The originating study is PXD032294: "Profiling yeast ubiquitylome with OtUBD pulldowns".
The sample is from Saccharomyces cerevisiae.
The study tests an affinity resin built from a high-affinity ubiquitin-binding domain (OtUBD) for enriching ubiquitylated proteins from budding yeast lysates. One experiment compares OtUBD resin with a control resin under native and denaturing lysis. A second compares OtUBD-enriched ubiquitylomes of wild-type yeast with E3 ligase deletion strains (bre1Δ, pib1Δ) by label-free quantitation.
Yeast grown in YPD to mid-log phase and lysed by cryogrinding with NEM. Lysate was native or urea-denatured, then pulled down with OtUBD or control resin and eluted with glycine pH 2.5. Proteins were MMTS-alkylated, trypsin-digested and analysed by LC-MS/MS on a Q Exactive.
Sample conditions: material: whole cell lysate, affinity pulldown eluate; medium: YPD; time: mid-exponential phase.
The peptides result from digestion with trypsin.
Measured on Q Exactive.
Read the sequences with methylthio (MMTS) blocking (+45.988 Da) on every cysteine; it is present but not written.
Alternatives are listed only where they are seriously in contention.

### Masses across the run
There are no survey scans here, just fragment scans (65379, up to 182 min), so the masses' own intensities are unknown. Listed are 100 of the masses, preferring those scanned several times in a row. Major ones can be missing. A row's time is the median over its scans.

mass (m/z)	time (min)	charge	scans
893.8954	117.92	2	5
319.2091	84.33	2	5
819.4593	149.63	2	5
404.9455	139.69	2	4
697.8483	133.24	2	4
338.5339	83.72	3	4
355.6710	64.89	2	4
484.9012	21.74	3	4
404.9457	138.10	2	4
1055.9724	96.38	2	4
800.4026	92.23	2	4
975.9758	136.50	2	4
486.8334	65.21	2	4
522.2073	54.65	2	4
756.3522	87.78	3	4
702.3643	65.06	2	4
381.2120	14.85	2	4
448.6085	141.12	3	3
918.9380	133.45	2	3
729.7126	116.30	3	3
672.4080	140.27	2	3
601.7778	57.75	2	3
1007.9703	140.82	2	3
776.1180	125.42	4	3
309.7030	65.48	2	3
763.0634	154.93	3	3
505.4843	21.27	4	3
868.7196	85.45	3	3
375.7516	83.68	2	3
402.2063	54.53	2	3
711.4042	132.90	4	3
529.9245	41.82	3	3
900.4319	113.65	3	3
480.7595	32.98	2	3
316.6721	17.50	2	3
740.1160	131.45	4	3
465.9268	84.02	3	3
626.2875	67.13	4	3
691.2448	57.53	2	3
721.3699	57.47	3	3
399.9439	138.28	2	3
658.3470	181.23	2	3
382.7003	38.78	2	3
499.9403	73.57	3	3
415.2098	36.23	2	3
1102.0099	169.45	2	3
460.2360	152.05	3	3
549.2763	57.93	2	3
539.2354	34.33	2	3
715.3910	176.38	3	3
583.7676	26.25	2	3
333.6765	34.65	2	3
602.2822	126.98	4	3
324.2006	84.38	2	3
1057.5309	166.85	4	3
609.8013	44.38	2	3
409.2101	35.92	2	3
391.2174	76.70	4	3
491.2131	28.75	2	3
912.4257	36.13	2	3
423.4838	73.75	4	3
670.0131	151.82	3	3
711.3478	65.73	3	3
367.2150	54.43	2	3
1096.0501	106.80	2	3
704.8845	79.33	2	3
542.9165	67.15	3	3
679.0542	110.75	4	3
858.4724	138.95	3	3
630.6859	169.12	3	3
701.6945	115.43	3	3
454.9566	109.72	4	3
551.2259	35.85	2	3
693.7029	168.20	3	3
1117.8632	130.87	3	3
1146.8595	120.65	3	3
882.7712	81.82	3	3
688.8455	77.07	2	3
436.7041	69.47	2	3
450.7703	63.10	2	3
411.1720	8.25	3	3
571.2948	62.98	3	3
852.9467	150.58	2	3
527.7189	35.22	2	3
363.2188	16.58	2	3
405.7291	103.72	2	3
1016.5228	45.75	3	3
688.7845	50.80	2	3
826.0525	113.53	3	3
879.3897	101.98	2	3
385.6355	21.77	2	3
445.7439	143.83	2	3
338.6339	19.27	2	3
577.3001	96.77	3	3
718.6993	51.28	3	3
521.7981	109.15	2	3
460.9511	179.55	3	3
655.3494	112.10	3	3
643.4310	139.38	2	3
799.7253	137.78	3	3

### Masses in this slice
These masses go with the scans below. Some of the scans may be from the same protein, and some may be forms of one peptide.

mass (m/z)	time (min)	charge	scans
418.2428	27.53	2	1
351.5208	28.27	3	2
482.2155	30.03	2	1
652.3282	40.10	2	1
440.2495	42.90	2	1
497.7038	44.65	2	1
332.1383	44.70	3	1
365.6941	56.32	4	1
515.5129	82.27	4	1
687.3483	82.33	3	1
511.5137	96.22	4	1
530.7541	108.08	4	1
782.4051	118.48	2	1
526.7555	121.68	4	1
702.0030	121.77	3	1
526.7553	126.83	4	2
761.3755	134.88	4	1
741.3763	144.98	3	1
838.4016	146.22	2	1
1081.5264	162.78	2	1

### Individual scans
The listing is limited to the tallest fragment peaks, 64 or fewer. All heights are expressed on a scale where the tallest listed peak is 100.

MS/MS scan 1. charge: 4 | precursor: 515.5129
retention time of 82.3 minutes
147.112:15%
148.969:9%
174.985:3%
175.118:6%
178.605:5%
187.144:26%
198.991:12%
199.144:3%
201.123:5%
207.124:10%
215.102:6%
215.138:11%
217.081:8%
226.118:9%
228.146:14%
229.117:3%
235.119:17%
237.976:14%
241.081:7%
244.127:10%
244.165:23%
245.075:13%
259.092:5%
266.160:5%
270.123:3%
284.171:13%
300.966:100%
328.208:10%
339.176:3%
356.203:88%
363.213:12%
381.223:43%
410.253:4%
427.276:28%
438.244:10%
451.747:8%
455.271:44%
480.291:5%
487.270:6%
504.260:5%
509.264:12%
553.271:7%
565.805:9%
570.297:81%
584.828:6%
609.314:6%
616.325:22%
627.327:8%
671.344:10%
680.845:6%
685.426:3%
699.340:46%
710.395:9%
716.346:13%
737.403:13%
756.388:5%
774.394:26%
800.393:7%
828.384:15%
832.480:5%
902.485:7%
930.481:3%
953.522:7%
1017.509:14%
Leading candidate: RAQVDEETLDKFM[+15.9949]VPHK
ID confidence: 0.99
Runners-up: none
Marked peaks: [(147.11, "y1"), (178.61, "b3++"), (187.14, "int. TL-CO"), (201.12, "int. LD-CO"), (207.12, "int. PH-CO"), (215.10, "int. VD"), (215.14, "int. TL"), (217.08, "int. DE-CO"), (228.15, "b2"), (229.12, "int. LD"), (235.12, "int. PH"), (241.08, "int. EE-H2O"), (244.13, "int. DK"), (245.08, "int. DE"), (259.09, "int. EE"), (266.16, "y2-H2O"), (284.17, "y2"), (328.21, "a3"), (339.18, "b3-NH3"), (356.20, "b3"), (363.21, "y3-H2O"), (381.22, "y3"), (427.28, "a4"), (438.24, "b4-NH3"), (451.75, "y7++"), (455.27, "b4"), (480.29, "y4"), (509.26, "y8++"), (553.27, "b5-NH3"), (565.81, "y9++"), (570.30, "b5"), (616.33, "y10++"), (627.33, "y5"), (671.34, "a6"), (680.85, "y11++"), (699.34, "b6"), (710.40, "y6-CH4SO"), (774.39, "y6"), (800.39, "a7"), (828.38, "b7"), (902.49, "y7"), (953.52, "y8-CH4SO"), (1017.51, "y8")]

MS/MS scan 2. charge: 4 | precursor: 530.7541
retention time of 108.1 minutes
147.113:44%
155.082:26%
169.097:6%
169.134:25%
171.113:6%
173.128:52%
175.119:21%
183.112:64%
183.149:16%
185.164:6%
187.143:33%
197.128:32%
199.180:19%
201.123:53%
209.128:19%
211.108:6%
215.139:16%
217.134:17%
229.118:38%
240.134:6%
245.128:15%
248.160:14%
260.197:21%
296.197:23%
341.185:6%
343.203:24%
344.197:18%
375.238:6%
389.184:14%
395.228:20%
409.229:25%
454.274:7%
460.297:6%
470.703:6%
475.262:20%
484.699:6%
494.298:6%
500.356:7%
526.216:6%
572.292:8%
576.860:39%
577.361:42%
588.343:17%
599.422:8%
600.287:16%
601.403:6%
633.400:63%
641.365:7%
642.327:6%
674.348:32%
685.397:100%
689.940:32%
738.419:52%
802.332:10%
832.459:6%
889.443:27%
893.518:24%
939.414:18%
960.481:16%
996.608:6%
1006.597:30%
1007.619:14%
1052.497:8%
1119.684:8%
Leading candidate: GPSSDSM[+15.9949]HLGHM[+15.9949]IPFVFTK
ID confidence: 0.90
Runners-up: none
Marked peaks: [(147.11, "y1"), (155.08, "b2"), (248.16, "y2"), (395.23, "y3"), (494.30, "y4"), (641.37, "y5"), (738.42, "y6")]

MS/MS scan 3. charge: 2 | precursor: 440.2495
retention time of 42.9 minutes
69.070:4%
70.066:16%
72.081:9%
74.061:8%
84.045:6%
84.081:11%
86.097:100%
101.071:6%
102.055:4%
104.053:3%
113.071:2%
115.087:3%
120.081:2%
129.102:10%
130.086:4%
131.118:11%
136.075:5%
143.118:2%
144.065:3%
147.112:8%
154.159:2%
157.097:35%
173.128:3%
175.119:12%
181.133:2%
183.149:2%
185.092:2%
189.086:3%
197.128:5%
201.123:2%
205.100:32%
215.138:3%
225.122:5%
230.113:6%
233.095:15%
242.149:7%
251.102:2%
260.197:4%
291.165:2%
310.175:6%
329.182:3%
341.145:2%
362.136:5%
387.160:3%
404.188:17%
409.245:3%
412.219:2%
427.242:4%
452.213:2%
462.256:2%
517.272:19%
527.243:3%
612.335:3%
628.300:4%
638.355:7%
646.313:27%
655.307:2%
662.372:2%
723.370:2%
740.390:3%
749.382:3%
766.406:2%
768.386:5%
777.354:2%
Leading candidate: LQTQVYK
ID confidence: 0.99
Runners-up: none
Marked peaks: [(72.08, "V immonium"), (74.06, "T immonium"), (84.05, "Q-NH3 immonium"), (84.08, "K-NH3 immonium"), (86.10, "L/I immonium"), (101.07, "Q immonium"), (129.10, "y1-H2O"), (130.09, "y1-NH3"), (136.08, "Y immonium"), (147.11, "y1"), (225.12, "b2-NH3"), (242.15, "b2"), (310.18, "y2"), (329.18, "int. TQV"), (409.25, "y3"), (638.36, "y5"), (749.38, "y6-NH3"), (766.41, "y6")]

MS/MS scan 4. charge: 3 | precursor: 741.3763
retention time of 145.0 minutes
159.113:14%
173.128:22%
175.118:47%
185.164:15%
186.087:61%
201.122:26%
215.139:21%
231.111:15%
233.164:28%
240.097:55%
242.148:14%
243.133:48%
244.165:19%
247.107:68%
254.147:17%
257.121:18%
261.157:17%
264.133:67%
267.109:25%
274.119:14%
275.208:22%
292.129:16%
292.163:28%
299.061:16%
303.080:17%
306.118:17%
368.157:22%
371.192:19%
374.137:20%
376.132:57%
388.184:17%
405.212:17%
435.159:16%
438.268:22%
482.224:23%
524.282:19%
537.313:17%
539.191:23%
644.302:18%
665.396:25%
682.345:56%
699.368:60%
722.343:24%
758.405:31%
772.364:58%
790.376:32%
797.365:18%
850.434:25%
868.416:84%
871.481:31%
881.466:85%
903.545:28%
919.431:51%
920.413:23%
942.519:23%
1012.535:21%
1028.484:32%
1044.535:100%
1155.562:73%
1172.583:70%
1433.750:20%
Leading candidate: QYLEQQFLQYTDNLYKK
ID confidence: 0.99
Runners-up: none
Marked peaks: [(264.13, "a2"), (274.12, "b2-H2O"), (275.21, "y2"), (292.13, "b2"), (371.19, "int. LEQ"), (388.18, "b3-NH3"), (405.21, "b3"), (438.27, "y3"), (644.30, "b5-H2O"), (665.40, "y5"), (772.36, "b6-H2O"), (790.38, "b6"), (881.47, "y7"), (919.43, "b7-H2O"), (920.41, "b7-NH3"), (1044.54, "y8"), (1155.56, "y9-NH3"), (1172.58, "y9")]

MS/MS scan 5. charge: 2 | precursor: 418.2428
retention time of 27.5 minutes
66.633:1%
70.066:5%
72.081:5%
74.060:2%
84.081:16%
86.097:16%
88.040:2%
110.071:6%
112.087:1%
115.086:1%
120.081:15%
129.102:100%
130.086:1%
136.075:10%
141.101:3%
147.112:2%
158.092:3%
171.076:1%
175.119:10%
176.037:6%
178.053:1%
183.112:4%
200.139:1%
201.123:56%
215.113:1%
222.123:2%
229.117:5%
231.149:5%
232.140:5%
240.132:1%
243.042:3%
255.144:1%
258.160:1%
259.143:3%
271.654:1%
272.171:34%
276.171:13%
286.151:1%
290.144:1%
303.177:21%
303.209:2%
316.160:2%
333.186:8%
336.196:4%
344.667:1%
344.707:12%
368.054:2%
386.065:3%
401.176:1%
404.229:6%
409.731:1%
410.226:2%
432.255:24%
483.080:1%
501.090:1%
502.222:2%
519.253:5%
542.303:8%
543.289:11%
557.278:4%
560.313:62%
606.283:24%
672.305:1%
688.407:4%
Leading candidate: FKQVTGR
ID confidence: 0.99
Runners-up: none
Marked peaks: [(72.08, "V immonium"), (74.06, "T immonium"), (84.08, "K-NH3 immonium"), (112.09, "R-NH3 immonium"), (120.08, "F immonium"), (158.09, "y1-NH3"), (175.12, "y1"), (215.11, "y2-NH3"), (232.14, "y2"), (258.16, "b2-H2O"), (259.14, "b2-NH3"), (271.65, "y5-H2O++"), (276.17, "b2"), (316.16, "y3-NH3"), (333.19, "y3"), (336.20, "y6-NH3++"), (344.71, "y6++"), (404.23, "b3"), (409.73, "precursor-NH3++"), (432.26, "y4"), (542.30, "y5-H2O"), (543.29, "y5-NH3"), (560.31, "y5"), (688.41, "y6")]

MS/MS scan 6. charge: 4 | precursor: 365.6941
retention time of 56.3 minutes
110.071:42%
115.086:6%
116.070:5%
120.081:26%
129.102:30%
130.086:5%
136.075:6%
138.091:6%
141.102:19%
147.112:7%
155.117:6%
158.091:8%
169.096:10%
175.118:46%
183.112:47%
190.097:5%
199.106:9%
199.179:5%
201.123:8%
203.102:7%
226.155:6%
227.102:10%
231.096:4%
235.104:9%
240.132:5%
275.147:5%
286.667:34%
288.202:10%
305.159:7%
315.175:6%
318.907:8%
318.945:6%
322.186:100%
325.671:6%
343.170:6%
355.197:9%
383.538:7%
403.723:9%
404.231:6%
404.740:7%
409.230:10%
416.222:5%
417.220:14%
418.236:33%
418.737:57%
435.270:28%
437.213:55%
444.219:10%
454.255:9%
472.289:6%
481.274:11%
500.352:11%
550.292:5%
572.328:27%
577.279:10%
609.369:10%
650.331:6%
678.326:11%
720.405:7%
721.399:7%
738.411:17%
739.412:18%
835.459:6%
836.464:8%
Leading candidate: [-17.0265]-QVTGREPHHFLR
ID confidence: 0.99
Runners-up: none
Marked peaks: [(110.07, "H immonium"), (120.08, "F immonium"), (158.09, "y1-NH3"), (175.12, "y1"), (183.11, "a2"), (286.67, "y4++"), (288.20, "y2"), (315.18, "int. TGR"), (343.17, "int. GRE"), (355.20, "y5++"), (383.54, "y9+++"), (403.72, "y6++"), (417.22, "y10+++"), (435.27, "y3"), (444.22, "int. TGRE"), (572.33, "y4")]

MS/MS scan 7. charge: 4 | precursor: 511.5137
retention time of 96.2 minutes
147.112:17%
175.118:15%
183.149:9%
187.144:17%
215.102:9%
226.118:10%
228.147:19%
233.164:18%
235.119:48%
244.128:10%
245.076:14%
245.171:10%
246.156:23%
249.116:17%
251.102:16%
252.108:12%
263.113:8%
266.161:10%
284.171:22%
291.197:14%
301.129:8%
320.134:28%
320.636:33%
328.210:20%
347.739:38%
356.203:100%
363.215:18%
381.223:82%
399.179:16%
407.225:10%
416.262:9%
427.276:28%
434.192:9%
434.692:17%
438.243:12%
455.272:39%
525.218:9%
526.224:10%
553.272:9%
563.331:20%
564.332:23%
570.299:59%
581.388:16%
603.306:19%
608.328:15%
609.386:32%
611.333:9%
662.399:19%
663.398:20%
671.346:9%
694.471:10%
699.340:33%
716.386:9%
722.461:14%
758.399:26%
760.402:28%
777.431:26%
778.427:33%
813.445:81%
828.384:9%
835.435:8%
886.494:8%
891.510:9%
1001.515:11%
Compared with scan 1, the neutral mass is about 16.00 Da lighter. Shared peaks include that scan's b3, b4, b5, b6, b7, y1, y2 and y3. Moved by the same mass, divided by the ion's charge: scan 1's y5 to 611.33, y6 to 758.40, y7 to 886.49, y8 to 1001.52, y10++ to 608.33.
Leading candidate: RAQVDEETLDKFMVPHK
ID confidence: 0.99
Runners-up: none
Marked peaks: [(147.11, "y1"), (228.15, "b2"), (266.16, "y2-H2O"), (284.17, "y2"), (328.21, "a3"), (356.20, "b3"), (363.22, "y3-H2O"), (381.22, "y3"), (427.28, "a4"), (438.24, "b4-NH3"), (455.27, "b4"), (553.27, "b5-NH3"), (570.30, "b5"), (608.33, "y10++"), (611.33, "y5"), (671.35, "a6"), (699.34, "b6"), (758.40, "y6"), (828.38, "b7"), (886.49, "y7"), (1001.52, "y8")]
Looks chimeric with: HYSHNLDVFQLR, 3+, precursor 510.26. Ions: y1 175.12, b2 301.13, y3 416.26, b4 525.22, y4 563.33, y5 662.40

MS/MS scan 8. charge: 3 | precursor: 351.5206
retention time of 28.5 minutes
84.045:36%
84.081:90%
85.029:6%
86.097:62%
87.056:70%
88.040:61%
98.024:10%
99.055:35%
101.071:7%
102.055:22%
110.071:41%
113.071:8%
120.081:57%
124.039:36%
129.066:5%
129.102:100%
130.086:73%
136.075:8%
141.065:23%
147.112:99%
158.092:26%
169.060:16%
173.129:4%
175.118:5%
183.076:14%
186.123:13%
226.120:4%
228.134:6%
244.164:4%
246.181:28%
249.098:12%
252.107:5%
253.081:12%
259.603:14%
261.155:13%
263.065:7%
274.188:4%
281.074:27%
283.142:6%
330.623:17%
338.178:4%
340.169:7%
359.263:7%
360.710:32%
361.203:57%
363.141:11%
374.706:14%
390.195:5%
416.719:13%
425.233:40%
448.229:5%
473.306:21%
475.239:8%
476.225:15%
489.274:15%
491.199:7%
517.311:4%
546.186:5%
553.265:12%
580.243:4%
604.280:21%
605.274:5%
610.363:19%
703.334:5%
Leading candidate: NAEQHNLVK
ID confidence: 0.99
Runners-up: none
Marked peaks: [(84.05, "E-H2O immonium"), (84.08, "K-NH3 immonium"), (86.10, "L/I immonium"), (87.06, "a1"), (101.07, "Q immonium"), (102.06, "E immonium"), (110.07, "H immonium"), (129.10, "y1-H2O"), (130.09, "y1-NH3"), (147.11, "y1"), (158.09, "a2"), (169.06, "b2-NH3"), (246.18, "y2"), (359.26, "y3"), (361.20, "y6-NH3++"), (425.23, "y7-H2O++"), (473.31, "y4"), (580.24, "b5"), (610.36, "y5")]

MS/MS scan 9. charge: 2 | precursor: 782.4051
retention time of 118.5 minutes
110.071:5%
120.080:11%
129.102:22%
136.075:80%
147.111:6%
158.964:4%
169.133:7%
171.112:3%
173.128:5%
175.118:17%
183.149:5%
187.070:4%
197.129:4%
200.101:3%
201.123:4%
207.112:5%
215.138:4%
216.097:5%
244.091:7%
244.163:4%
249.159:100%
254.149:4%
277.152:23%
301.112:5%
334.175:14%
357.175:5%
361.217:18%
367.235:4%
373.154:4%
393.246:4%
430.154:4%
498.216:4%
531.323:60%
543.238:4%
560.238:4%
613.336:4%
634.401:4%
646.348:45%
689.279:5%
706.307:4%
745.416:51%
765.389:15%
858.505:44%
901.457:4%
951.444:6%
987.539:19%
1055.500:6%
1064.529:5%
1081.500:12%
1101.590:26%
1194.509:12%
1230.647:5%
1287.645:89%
Leading candidate: YIGENELVDGISVR
ID confidence: 0.99
Runners-up: none
Marked peaks: [(136.08, "Y immonium"), (171.11, "int. IG"), (173.13, "int. IS-CO"), (175.12, "y1"), (187.07, "int. GE"), (201.12, "int. IS"), (216.10, "int. EN-CO"), (244.09, "int. EN"), (249.16, "a2"), (277.15, "b2"), (301.11, "int. GEN"), (334.18, "b3"), (357.18, "int. NEL"), (361.22, "y3"), (430.15, "int. GENE"), (531.32, "y5"), (560.24, "b5-NH3"), (646.35, "y6"), (689.28, "b6-NH3"), (706.31, "b6"), (745.42, "y7"), (858.51, "y8"), (987.54, "y9"), (1101.59, "y10"), (1287.65, "y12")]

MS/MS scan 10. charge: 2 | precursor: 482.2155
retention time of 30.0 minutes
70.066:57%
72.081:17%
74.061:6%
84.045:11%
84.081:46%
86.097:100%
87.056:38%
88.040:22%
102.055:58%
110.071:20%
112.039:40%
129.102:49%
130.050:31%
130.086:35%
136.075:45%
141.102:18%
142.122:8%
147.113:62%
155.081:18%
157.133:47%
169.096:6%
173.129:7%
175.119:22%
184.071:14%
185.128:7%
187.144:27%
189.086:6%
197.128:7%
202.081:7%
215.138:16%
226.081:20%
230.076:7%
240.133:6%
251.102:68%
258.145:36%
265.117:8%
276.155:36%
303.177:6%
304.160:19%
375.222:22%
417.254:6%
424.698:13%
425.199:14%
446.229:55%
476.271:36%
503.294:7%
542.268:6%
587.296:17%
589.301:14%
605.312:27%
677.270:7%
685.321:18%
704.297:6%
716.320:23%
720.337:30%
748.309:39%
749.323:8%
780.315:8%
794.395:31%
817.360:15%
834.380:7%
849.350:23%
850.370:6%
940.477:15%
Leading candidate: [+42.0106]-SNDETVEK
ID confidence: 0.99
Runners-up: none
Marked peaks: [(72.08, "V immonium"), (74.06, "T immonium"), (84.05, "E-H2O immonium"), (84.08, "K-NH3 immonium"), (87.06, "N immonium"), (88.04, "D immonium"), (102.06, "a1"), (129.10, "y1-H2O"), (130.05, "b1"), (130.09, "y1-NH3"), (147.11, "y1"), (226.08, "b2-H2O"), (258.15, "y2-H2O"), (276.16, "y2"), (375.22, "y3"), (476.27, "y4"), (587.30, "y5-H2O"), (605.31, "y5"), (720.34, "y6"), (817.36, "y7-NH3"), (834.38, "y7")]

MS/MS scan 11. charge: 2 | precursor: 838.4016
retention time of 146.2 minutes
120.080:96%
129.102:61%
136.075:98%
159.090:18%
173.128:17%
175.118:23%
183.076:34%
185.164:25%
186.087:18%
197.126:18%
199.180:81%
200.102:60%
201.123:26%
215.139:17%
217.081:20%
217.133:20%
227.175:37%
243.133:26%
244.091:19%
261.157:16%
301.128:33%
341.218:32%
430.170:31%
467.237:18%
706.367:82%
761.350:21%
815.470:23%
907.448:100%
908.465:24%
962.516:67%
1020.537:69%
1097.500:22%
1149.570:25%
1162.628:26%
Leading candidate: none found

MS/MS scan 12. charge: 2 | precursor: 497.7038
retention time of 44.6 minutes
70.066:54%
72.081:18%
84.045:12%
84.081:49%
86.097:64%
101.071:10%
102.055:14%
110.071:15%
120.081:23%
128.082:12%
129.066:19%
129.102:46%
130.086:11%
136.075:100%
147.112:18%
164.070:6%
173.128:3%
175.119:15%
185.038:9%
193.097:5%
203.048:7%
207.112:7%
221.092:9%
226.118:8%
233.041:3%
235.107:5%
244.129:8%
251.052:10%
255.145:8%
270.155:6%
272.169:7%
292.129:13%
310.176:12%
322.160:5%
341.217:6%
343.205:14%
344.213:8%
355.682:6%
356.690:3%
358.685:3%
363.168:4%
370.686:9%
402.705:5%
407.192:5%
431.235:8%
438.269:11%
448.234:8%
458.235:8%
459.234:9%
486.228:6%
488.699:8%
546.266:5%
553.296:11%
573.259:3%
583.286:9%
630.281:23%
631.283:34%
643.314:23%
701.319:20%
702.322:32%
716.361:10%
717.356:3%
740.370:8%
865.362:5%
Leading candidate: ECYDKYK
ID confidence: 0.99
Runners-up: none
Marked peaks: [(84.05, "E-H2O immonium"), (84.08, "K-NH3 immonium"), (102.06, "a1"), (129.10, "y1-H2O"), (130.09, "y1-NH3"), (136.08, "Y immonium"), (147.11, "y1"), (251.05, "a2"), (310.18, "y2"), (358.69, "y5++"), (407.19, "int. YDK"), (438.27, "y3"), (488.70, "precursor-H2O++"), (553.30, "y4"), (716.36, "y5"), (865.36, "y6")]

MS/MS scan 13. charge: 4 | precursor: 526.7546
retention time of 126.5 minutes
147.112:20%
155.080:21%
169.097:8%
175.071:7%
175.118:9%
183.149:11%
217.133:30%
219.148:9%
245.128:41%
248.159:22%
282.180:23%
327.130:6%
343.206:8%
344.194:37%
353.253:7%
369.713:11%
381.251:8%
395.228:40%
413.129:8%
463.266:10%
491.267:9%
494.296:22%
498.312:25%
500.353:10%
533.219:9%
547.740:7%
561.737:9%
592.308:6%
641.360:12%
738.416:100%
Against scan 2, the neutral mass is about 16.00 Da lighter. Shared peaks include scan 2's b2, y1, y2, y3, y4, y5 and y6.
Leading candidate: GPSSDSM[+15.9949]HLGHMIPFVFTK
ID confidence: 0.60
Runners-up: GPSSDSMHLGHM[+15.9949]IPFVFTK 0.30
Localization is not certain.
Marked peaks, taking the likeliest candidate: [(147.11, "y1"), (155.08, "b2"), (175.07, "int. SS"), (217.13, "int. PF-CO"), (245.13, "int. PF"), (248.16, "y2"), (344.19, "int. PFV"), (369.71, "y6++"), (395.23, "y3"), (491.27, "int. PFVF"), (494.30, "y4"), (561.74, "b11++"), (592.31, "int. PFVFT"), (641.36, "y5"), (738.42, "y6")]

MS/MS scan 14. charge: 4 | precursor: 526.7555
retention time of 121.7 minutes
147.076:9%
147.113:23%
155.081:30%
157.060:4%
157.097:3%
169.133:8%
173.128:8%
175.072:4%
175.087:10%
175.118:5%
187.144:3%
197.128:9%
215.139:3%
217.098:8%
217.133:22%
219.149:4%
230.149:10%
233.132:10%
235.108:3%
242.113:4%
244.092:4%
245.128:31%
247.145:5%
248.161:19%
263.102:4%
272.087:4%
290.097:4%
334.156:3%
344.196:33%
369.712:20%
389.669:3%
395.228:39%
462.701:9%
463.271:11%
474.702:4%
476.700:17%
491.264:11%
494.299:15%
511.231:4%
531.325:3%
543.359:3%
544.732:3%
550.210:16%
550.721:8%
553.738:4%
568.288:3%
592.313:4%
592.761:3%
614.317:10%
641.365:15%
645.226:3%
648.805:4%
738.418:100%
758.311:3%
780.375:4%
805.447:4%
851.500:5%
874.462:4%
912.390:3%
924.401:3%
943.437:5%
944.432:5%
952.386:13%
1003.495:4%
Compared with scan 2, the neutral mass is about 15.99 Da lighter. Recurring here: scan 2's b2, y1, y2, y3, y4, y5 and y6.
Leading candidate: GPSSDSMHLGHM[+15.9949]IPFVFTK
ID confidence: 0.95
Runners-up: none
Marked peaks: [(147.08, "int. SS-CO"), (147.11, "y1"), (155.08, "b2"), (157.06, "int. SS-H2O"), (175.07, "int. SS"), (217.13, "int. PF-CO"), (219.15, "int. FV-CO"), (230.15, "y2-H2O"), (242.11, "b3"), (245.13, "int. PF"), (247.15, "int. FV"), (248.16, "y2"), (272.09, "int. SSD-H2O"), (290.10, "int. SSD"), (344.20, "int. PFV"), (369.71, "y6++"), (395.23, "y3"), (491.26, "y8-NH3++"), (494.30, "y4"), (544.73, "b11-H2O++"), (553.74, "b11++"), (592.31, "int. PFVFT"), (641.37, "y5"), (738.42, "y6"), (851.50, "y7"), (912.39, "b9")]

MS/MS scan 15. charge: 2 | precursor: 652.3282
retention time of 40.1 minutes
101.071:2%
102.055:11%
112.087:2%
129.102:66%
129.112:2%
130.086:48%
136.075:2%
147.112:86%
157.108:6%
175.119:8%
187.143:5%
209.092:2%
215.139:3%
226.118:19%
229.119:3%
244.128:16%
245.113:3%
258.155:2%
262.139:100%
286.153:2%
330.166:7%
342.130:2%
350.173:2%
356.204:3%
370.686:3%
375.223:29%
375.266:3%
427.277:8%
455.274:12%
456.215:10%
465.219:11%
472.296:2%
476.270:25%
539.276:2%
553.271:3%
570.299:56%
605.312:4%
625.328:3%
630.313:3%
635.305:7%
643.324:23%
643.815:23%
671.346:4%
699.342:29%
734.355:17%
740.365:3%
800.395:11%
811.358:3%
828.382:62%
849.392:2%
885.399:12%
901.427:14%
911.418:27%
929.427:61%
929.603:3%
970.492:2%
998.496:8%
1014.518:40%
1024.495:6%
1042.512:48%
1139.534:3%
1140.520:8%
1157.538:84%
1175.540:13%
Relative to scan 7, this peptide measures about 739.38 Da lighter. Shared peaks include scan 7's b3, b4, b5, b6, b7 and y1. Moved by the same mass: that scan's y8 to 262.14 (y2 here).
Leading candidate: RAQVDEETLDK
ID confidence: 0.99
Runners-up: none
Marked peaks: [(101.07, "Q immonium"), (102.06, "E immonium"), (112.09, "R-NH3 immonium"), (129.10, "y1-H2O"), (129.11, "a1"), (130.09, "y1-NH3"), (147.11, "y1"), (187.14, "int. TL-CO"), (215.14, "int. TL"), (229.12, "int. LD"), (244.13, "y2-H2O"), (245.11, "y2-NH3"), (262.14, "y2"), (330.17, "int. TLD"), (350.17, "b6++"), (356.20, "b3"), (375.22, "y3"), (427.28, "a4"), (455.27, "b4"), (456.22, "b8-H2O++"), (465.22, "b8++"), (476.27, "y4"), (553.27, "b5-NH3"), (570.30, "b5"), (605.31, "y5"), (643.32, "precursor-H2O++"), (643.82, "precursor-NH3++"), (671.35, "a6"), (699.34, "b6"), (734.36, "y6"), (811.36, "b7-NH3"), (828.38, "b7"), (911.42, "b8-H2O"), (929.43, "b8"), (1014.52, "a9"), (1024.50, "b9-H2O"), (1042.51, "b9"), (1139.53, "b10-H2O"), (1140.52, "b10-NH3"), (1157.54, "b10")]

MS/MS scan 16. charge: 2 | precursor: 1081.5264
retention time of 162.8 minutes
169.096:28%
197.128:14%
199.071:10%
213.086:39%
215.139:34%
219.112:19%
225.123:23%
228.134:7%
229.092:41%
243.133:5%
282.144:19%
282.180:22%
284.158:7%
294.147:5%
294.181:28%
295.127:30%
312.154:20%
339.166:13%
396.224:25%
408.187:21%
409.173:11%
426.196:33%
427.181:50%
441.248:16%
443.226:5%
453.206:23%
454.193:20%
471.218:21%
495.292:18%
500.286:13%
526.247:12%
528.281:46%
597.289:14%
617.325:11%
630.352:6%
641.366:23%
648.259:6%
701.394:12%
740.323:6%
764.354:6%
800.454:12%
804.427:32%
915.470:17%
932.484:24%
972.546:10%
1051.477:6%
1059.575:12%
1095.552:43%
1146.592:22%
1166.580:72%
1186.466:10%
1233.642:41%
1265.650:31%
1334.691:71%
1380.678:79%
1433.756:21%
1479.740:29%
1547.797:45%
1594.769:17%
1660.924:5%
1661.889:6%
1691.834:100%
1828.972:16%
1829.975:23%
Leading candidate: ELGGNPDVDVAYQYLSFFK
ID confidence: 0.99
Runners-up: none
Marked peaks: [(213.09, "int. PD"), (215.14, "a2"), (225.12, "b2-H2O"), (228.13, "int. LGG"), (229.09, "int. GGN"), (243.13, "b2"), (282.14, "b3-H2O"), (294.18, "y2"), (312.15, "int. PDV"), (339.17, "b4-H2O"), (426.20, "int. NPDV"), (427.18, "int. PDVD"), (441.25, "y3"), (443.23, "a5"), (453.21, "b5-H2O"), (454.19, "b5-NH3"), (471.22, "b5"), (526.25, "int. PDVDV"), (528.28, "y4"), (597.29, "int. PDVDVA"), (641.37, "y5"), (764.35, "b8-H2O"), (804.43, "y6"), (932.48, "y7"), (1095.55, "y8"), (1166.58, "y9"), (1265.65, "y10"), (1380.68, "y11"), (1479.74, "y12"), (1594.77, "y13"), (1691.83, "y14")]

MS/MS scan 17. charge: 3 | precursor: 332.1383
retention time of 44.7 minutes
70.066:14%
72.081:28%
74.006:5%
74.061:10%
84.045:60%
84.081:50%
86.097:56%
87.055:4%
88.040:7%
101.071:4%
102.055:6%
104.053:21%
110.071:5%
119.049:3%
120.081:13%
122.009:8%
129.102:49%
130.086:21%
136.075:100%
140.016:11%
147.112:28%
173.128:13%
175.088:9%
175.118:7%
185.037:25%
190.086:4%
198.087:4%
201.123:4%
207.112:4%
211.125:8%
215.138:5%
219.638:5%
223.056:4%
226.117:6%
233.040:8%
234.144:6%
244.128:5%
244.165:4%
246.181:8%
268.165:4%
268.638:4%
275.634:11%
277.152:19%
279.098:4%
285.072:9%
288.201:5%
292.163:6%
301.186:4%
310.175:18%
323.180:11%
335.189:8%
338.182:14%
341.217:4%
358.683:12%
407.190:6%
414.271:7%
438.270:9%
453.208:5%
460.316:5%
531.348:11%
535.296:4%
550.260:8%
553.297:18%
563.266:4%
Same neutral mass as scan 12, at another charge and at about the same time. Shared peaks include scan 12's y1, y2, y3, y4 and y5++.
Leading candidate: ECYDKYK
ID confidence: 0.99
Runners-up: none
Marked peaks: [(74.06, "y1++"), (84.05, "E-H2O immonium"), (84.08, "K-NH3 immonium"), (88.04, "D immonium"), (102.06, "a1"), (129.10, "y1-H2O"), (130.09, "y1-NH3"), (136.08, "Y immonium"), (147.11, "y1"), (211.13, "y3-NH3++"), (219.64, "y3++"), (268.64, "y4-NH3++"), (277.15, "y4++"), (292.16, "y2-H2O"), (310.18, "y2"), (358.68, "y5++"), (407.19, "int. YDK"), (438.27, "y3"), (553.30, "y4")]

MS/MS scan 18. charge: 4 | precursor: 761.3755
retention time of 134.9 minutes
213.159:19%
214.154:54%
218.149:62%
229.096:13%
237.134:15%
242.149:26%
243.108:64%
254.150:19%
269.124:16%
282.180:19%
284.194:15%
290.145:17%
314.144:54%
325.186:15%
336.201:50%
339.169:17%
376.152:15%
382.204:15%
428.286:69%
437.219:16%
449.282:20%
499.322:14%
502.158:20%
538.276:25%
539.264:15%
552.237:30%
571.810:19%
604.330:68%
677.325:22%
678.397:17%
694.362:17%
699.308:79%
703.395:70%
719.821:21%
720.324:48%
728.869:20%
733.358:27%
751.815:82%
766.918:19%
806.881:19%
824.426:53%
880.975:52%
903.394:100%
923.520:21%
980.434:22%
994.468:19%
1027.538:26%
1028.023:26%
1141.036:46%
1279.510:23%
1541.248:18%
Leading candidate: no peptide assigned

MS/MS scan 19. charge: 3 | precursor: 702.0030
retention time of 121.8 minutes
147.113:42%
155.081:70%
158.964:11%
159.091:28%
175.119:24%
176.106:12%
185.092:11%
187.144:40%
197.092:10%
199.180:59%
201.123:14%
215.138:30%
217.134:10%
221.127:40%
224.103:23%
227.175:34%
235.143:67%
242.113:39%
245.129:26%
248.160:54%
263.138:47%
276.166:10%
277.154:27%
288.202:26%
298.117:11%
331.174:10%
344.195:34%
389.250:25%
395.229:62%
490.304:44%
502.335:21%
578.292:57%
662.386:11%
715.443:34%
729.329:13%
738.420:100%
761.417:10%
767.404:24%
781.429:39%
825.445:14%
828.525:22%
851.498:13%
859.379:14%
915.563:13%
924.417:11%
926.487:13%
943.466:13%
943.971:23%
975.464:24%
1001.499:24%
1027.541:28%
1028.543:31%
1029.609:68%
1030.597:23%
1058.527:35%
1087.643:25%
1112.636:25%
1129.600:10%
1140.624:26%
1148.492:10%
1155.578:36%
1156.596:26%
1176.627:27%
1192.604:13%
Leading candidate: GPSSDSMHLGHM[+15.9949]IPFVFTK
ID confidence: 0.45
Runners-up: GPSSDSM[+15.9949]HLGHMIPFVFTK 0.45
Localization is not certain.
Marked peaks, taking the likeliest candidate: [(147.11, "y1"), (155.08, "b2"), (224.10, "b3-H2O"), (242.11, "b3"), (248.16, "y2"), (344.20, "int. PFV"), (395.23, "y3"), (738.42, "y6"), (851.50, "y7"), (943.47, "y17-CH4SO++"), (943.97, "y17-CH4SO++ M+1"), (975.46, "y17++"), (1192.60, "y10")]
Looks chimeric with: VYLTTYATPVFK, 2+, precursor 701.89. Ions: b2 263.14, y4 490.30, y6 662.39, y7 825.45, y9 1027.54, y10 1140.62

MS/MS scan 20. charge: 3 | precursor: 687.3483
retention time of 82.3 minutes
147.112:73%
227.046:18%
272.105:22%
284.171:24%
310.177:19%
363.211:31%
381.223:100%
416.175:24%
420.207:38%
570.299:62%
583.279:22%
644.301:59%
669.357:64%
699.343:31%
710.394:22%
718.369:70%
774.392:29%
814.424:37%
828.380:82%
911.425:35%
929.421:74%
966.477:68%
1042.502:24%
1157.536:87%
Leading candidate: RAQVDEETLDKFM[+15.9949]VPHK with an M+1 precursor
ID confidence: 0.99
Runners-up: none
Marked peaks: [(147.11, "y1"), (284.17, "y2"), (363.21, "y3-H2O"), (381.22, "y3"), (570.30, "b5"), (699.34, "b6"), (710.39, "y6-CH4SO"), (774.39, "y6"), (828.38, "b7"), (911.43, "b8-H2O"), (929.42, "b8"), (1042.50, "b9"), (1157.54, "b10")]

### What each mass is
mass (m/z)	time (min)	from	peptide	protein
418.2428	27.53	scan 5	FKQVTGR	WRS1
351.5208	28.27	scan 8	NAEQHNLVK	RPS20
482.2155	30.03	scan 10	[+42.0106]-SNDETVEK	WRS1
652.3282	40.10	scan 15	RAQVDEETLDK	WRS1
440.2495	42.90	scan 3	LQTQVYK	RPS9A (or a close relative)
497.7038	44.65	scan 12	ECYDKYK	WRS1
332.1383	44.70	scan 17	ECYDKYK	WRS1
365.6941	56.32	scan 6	[-17.0265]-QVTGREPHHFLR	WRS1
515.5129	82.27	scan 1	RAQVDEETLDKFM[+15.9949]VPHK	WRS1
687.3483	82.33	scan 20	RAQVDEETLDKFM[+15.9949]VPHK with an M+1 precursor	WRS1
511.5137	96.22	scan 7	RAQVDEETLDKFMVPHK	WRS1
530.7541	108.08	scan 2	GPSSDSM[+15.9949]HLGHM[+15.9949]IPFVFTK	WRS1
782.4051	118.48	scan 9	YIGENELVDGISVR	MIC26
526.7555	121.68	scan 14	GPSSDSMHLGHM[+15.9949]IPFVFTK	WRS1
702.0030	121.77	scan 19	GPSSDSMHLGHM[+15.9949]IPFVFTK (site uncertain)	WRS1
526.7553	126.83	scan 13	GPSSDSM[+15.9949]HLGHMIPFVFTK (site uncertain)	WRS1
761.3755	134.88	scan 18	unlabelled	-
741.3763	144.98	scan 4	QYLEQQFLQYTDNLYKK	NIC96
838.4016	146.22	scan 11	unlabelled	-
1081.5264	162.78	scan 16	ELGGNPDVDVAYQYLSFFK	WRS1

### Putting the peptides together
- Scans 1, 2, 5, 6, 7, 10, 12, 13, 14, 15, 16, 17, 19 and 20: 8 peptides of Tryptophan--tRNA ligase, cytoplasmic (WRS1, Q12109). These scans cover residues 2-9, 67-80, 110-128, 335-353, 361-367 and 395-411 of its 432 residues.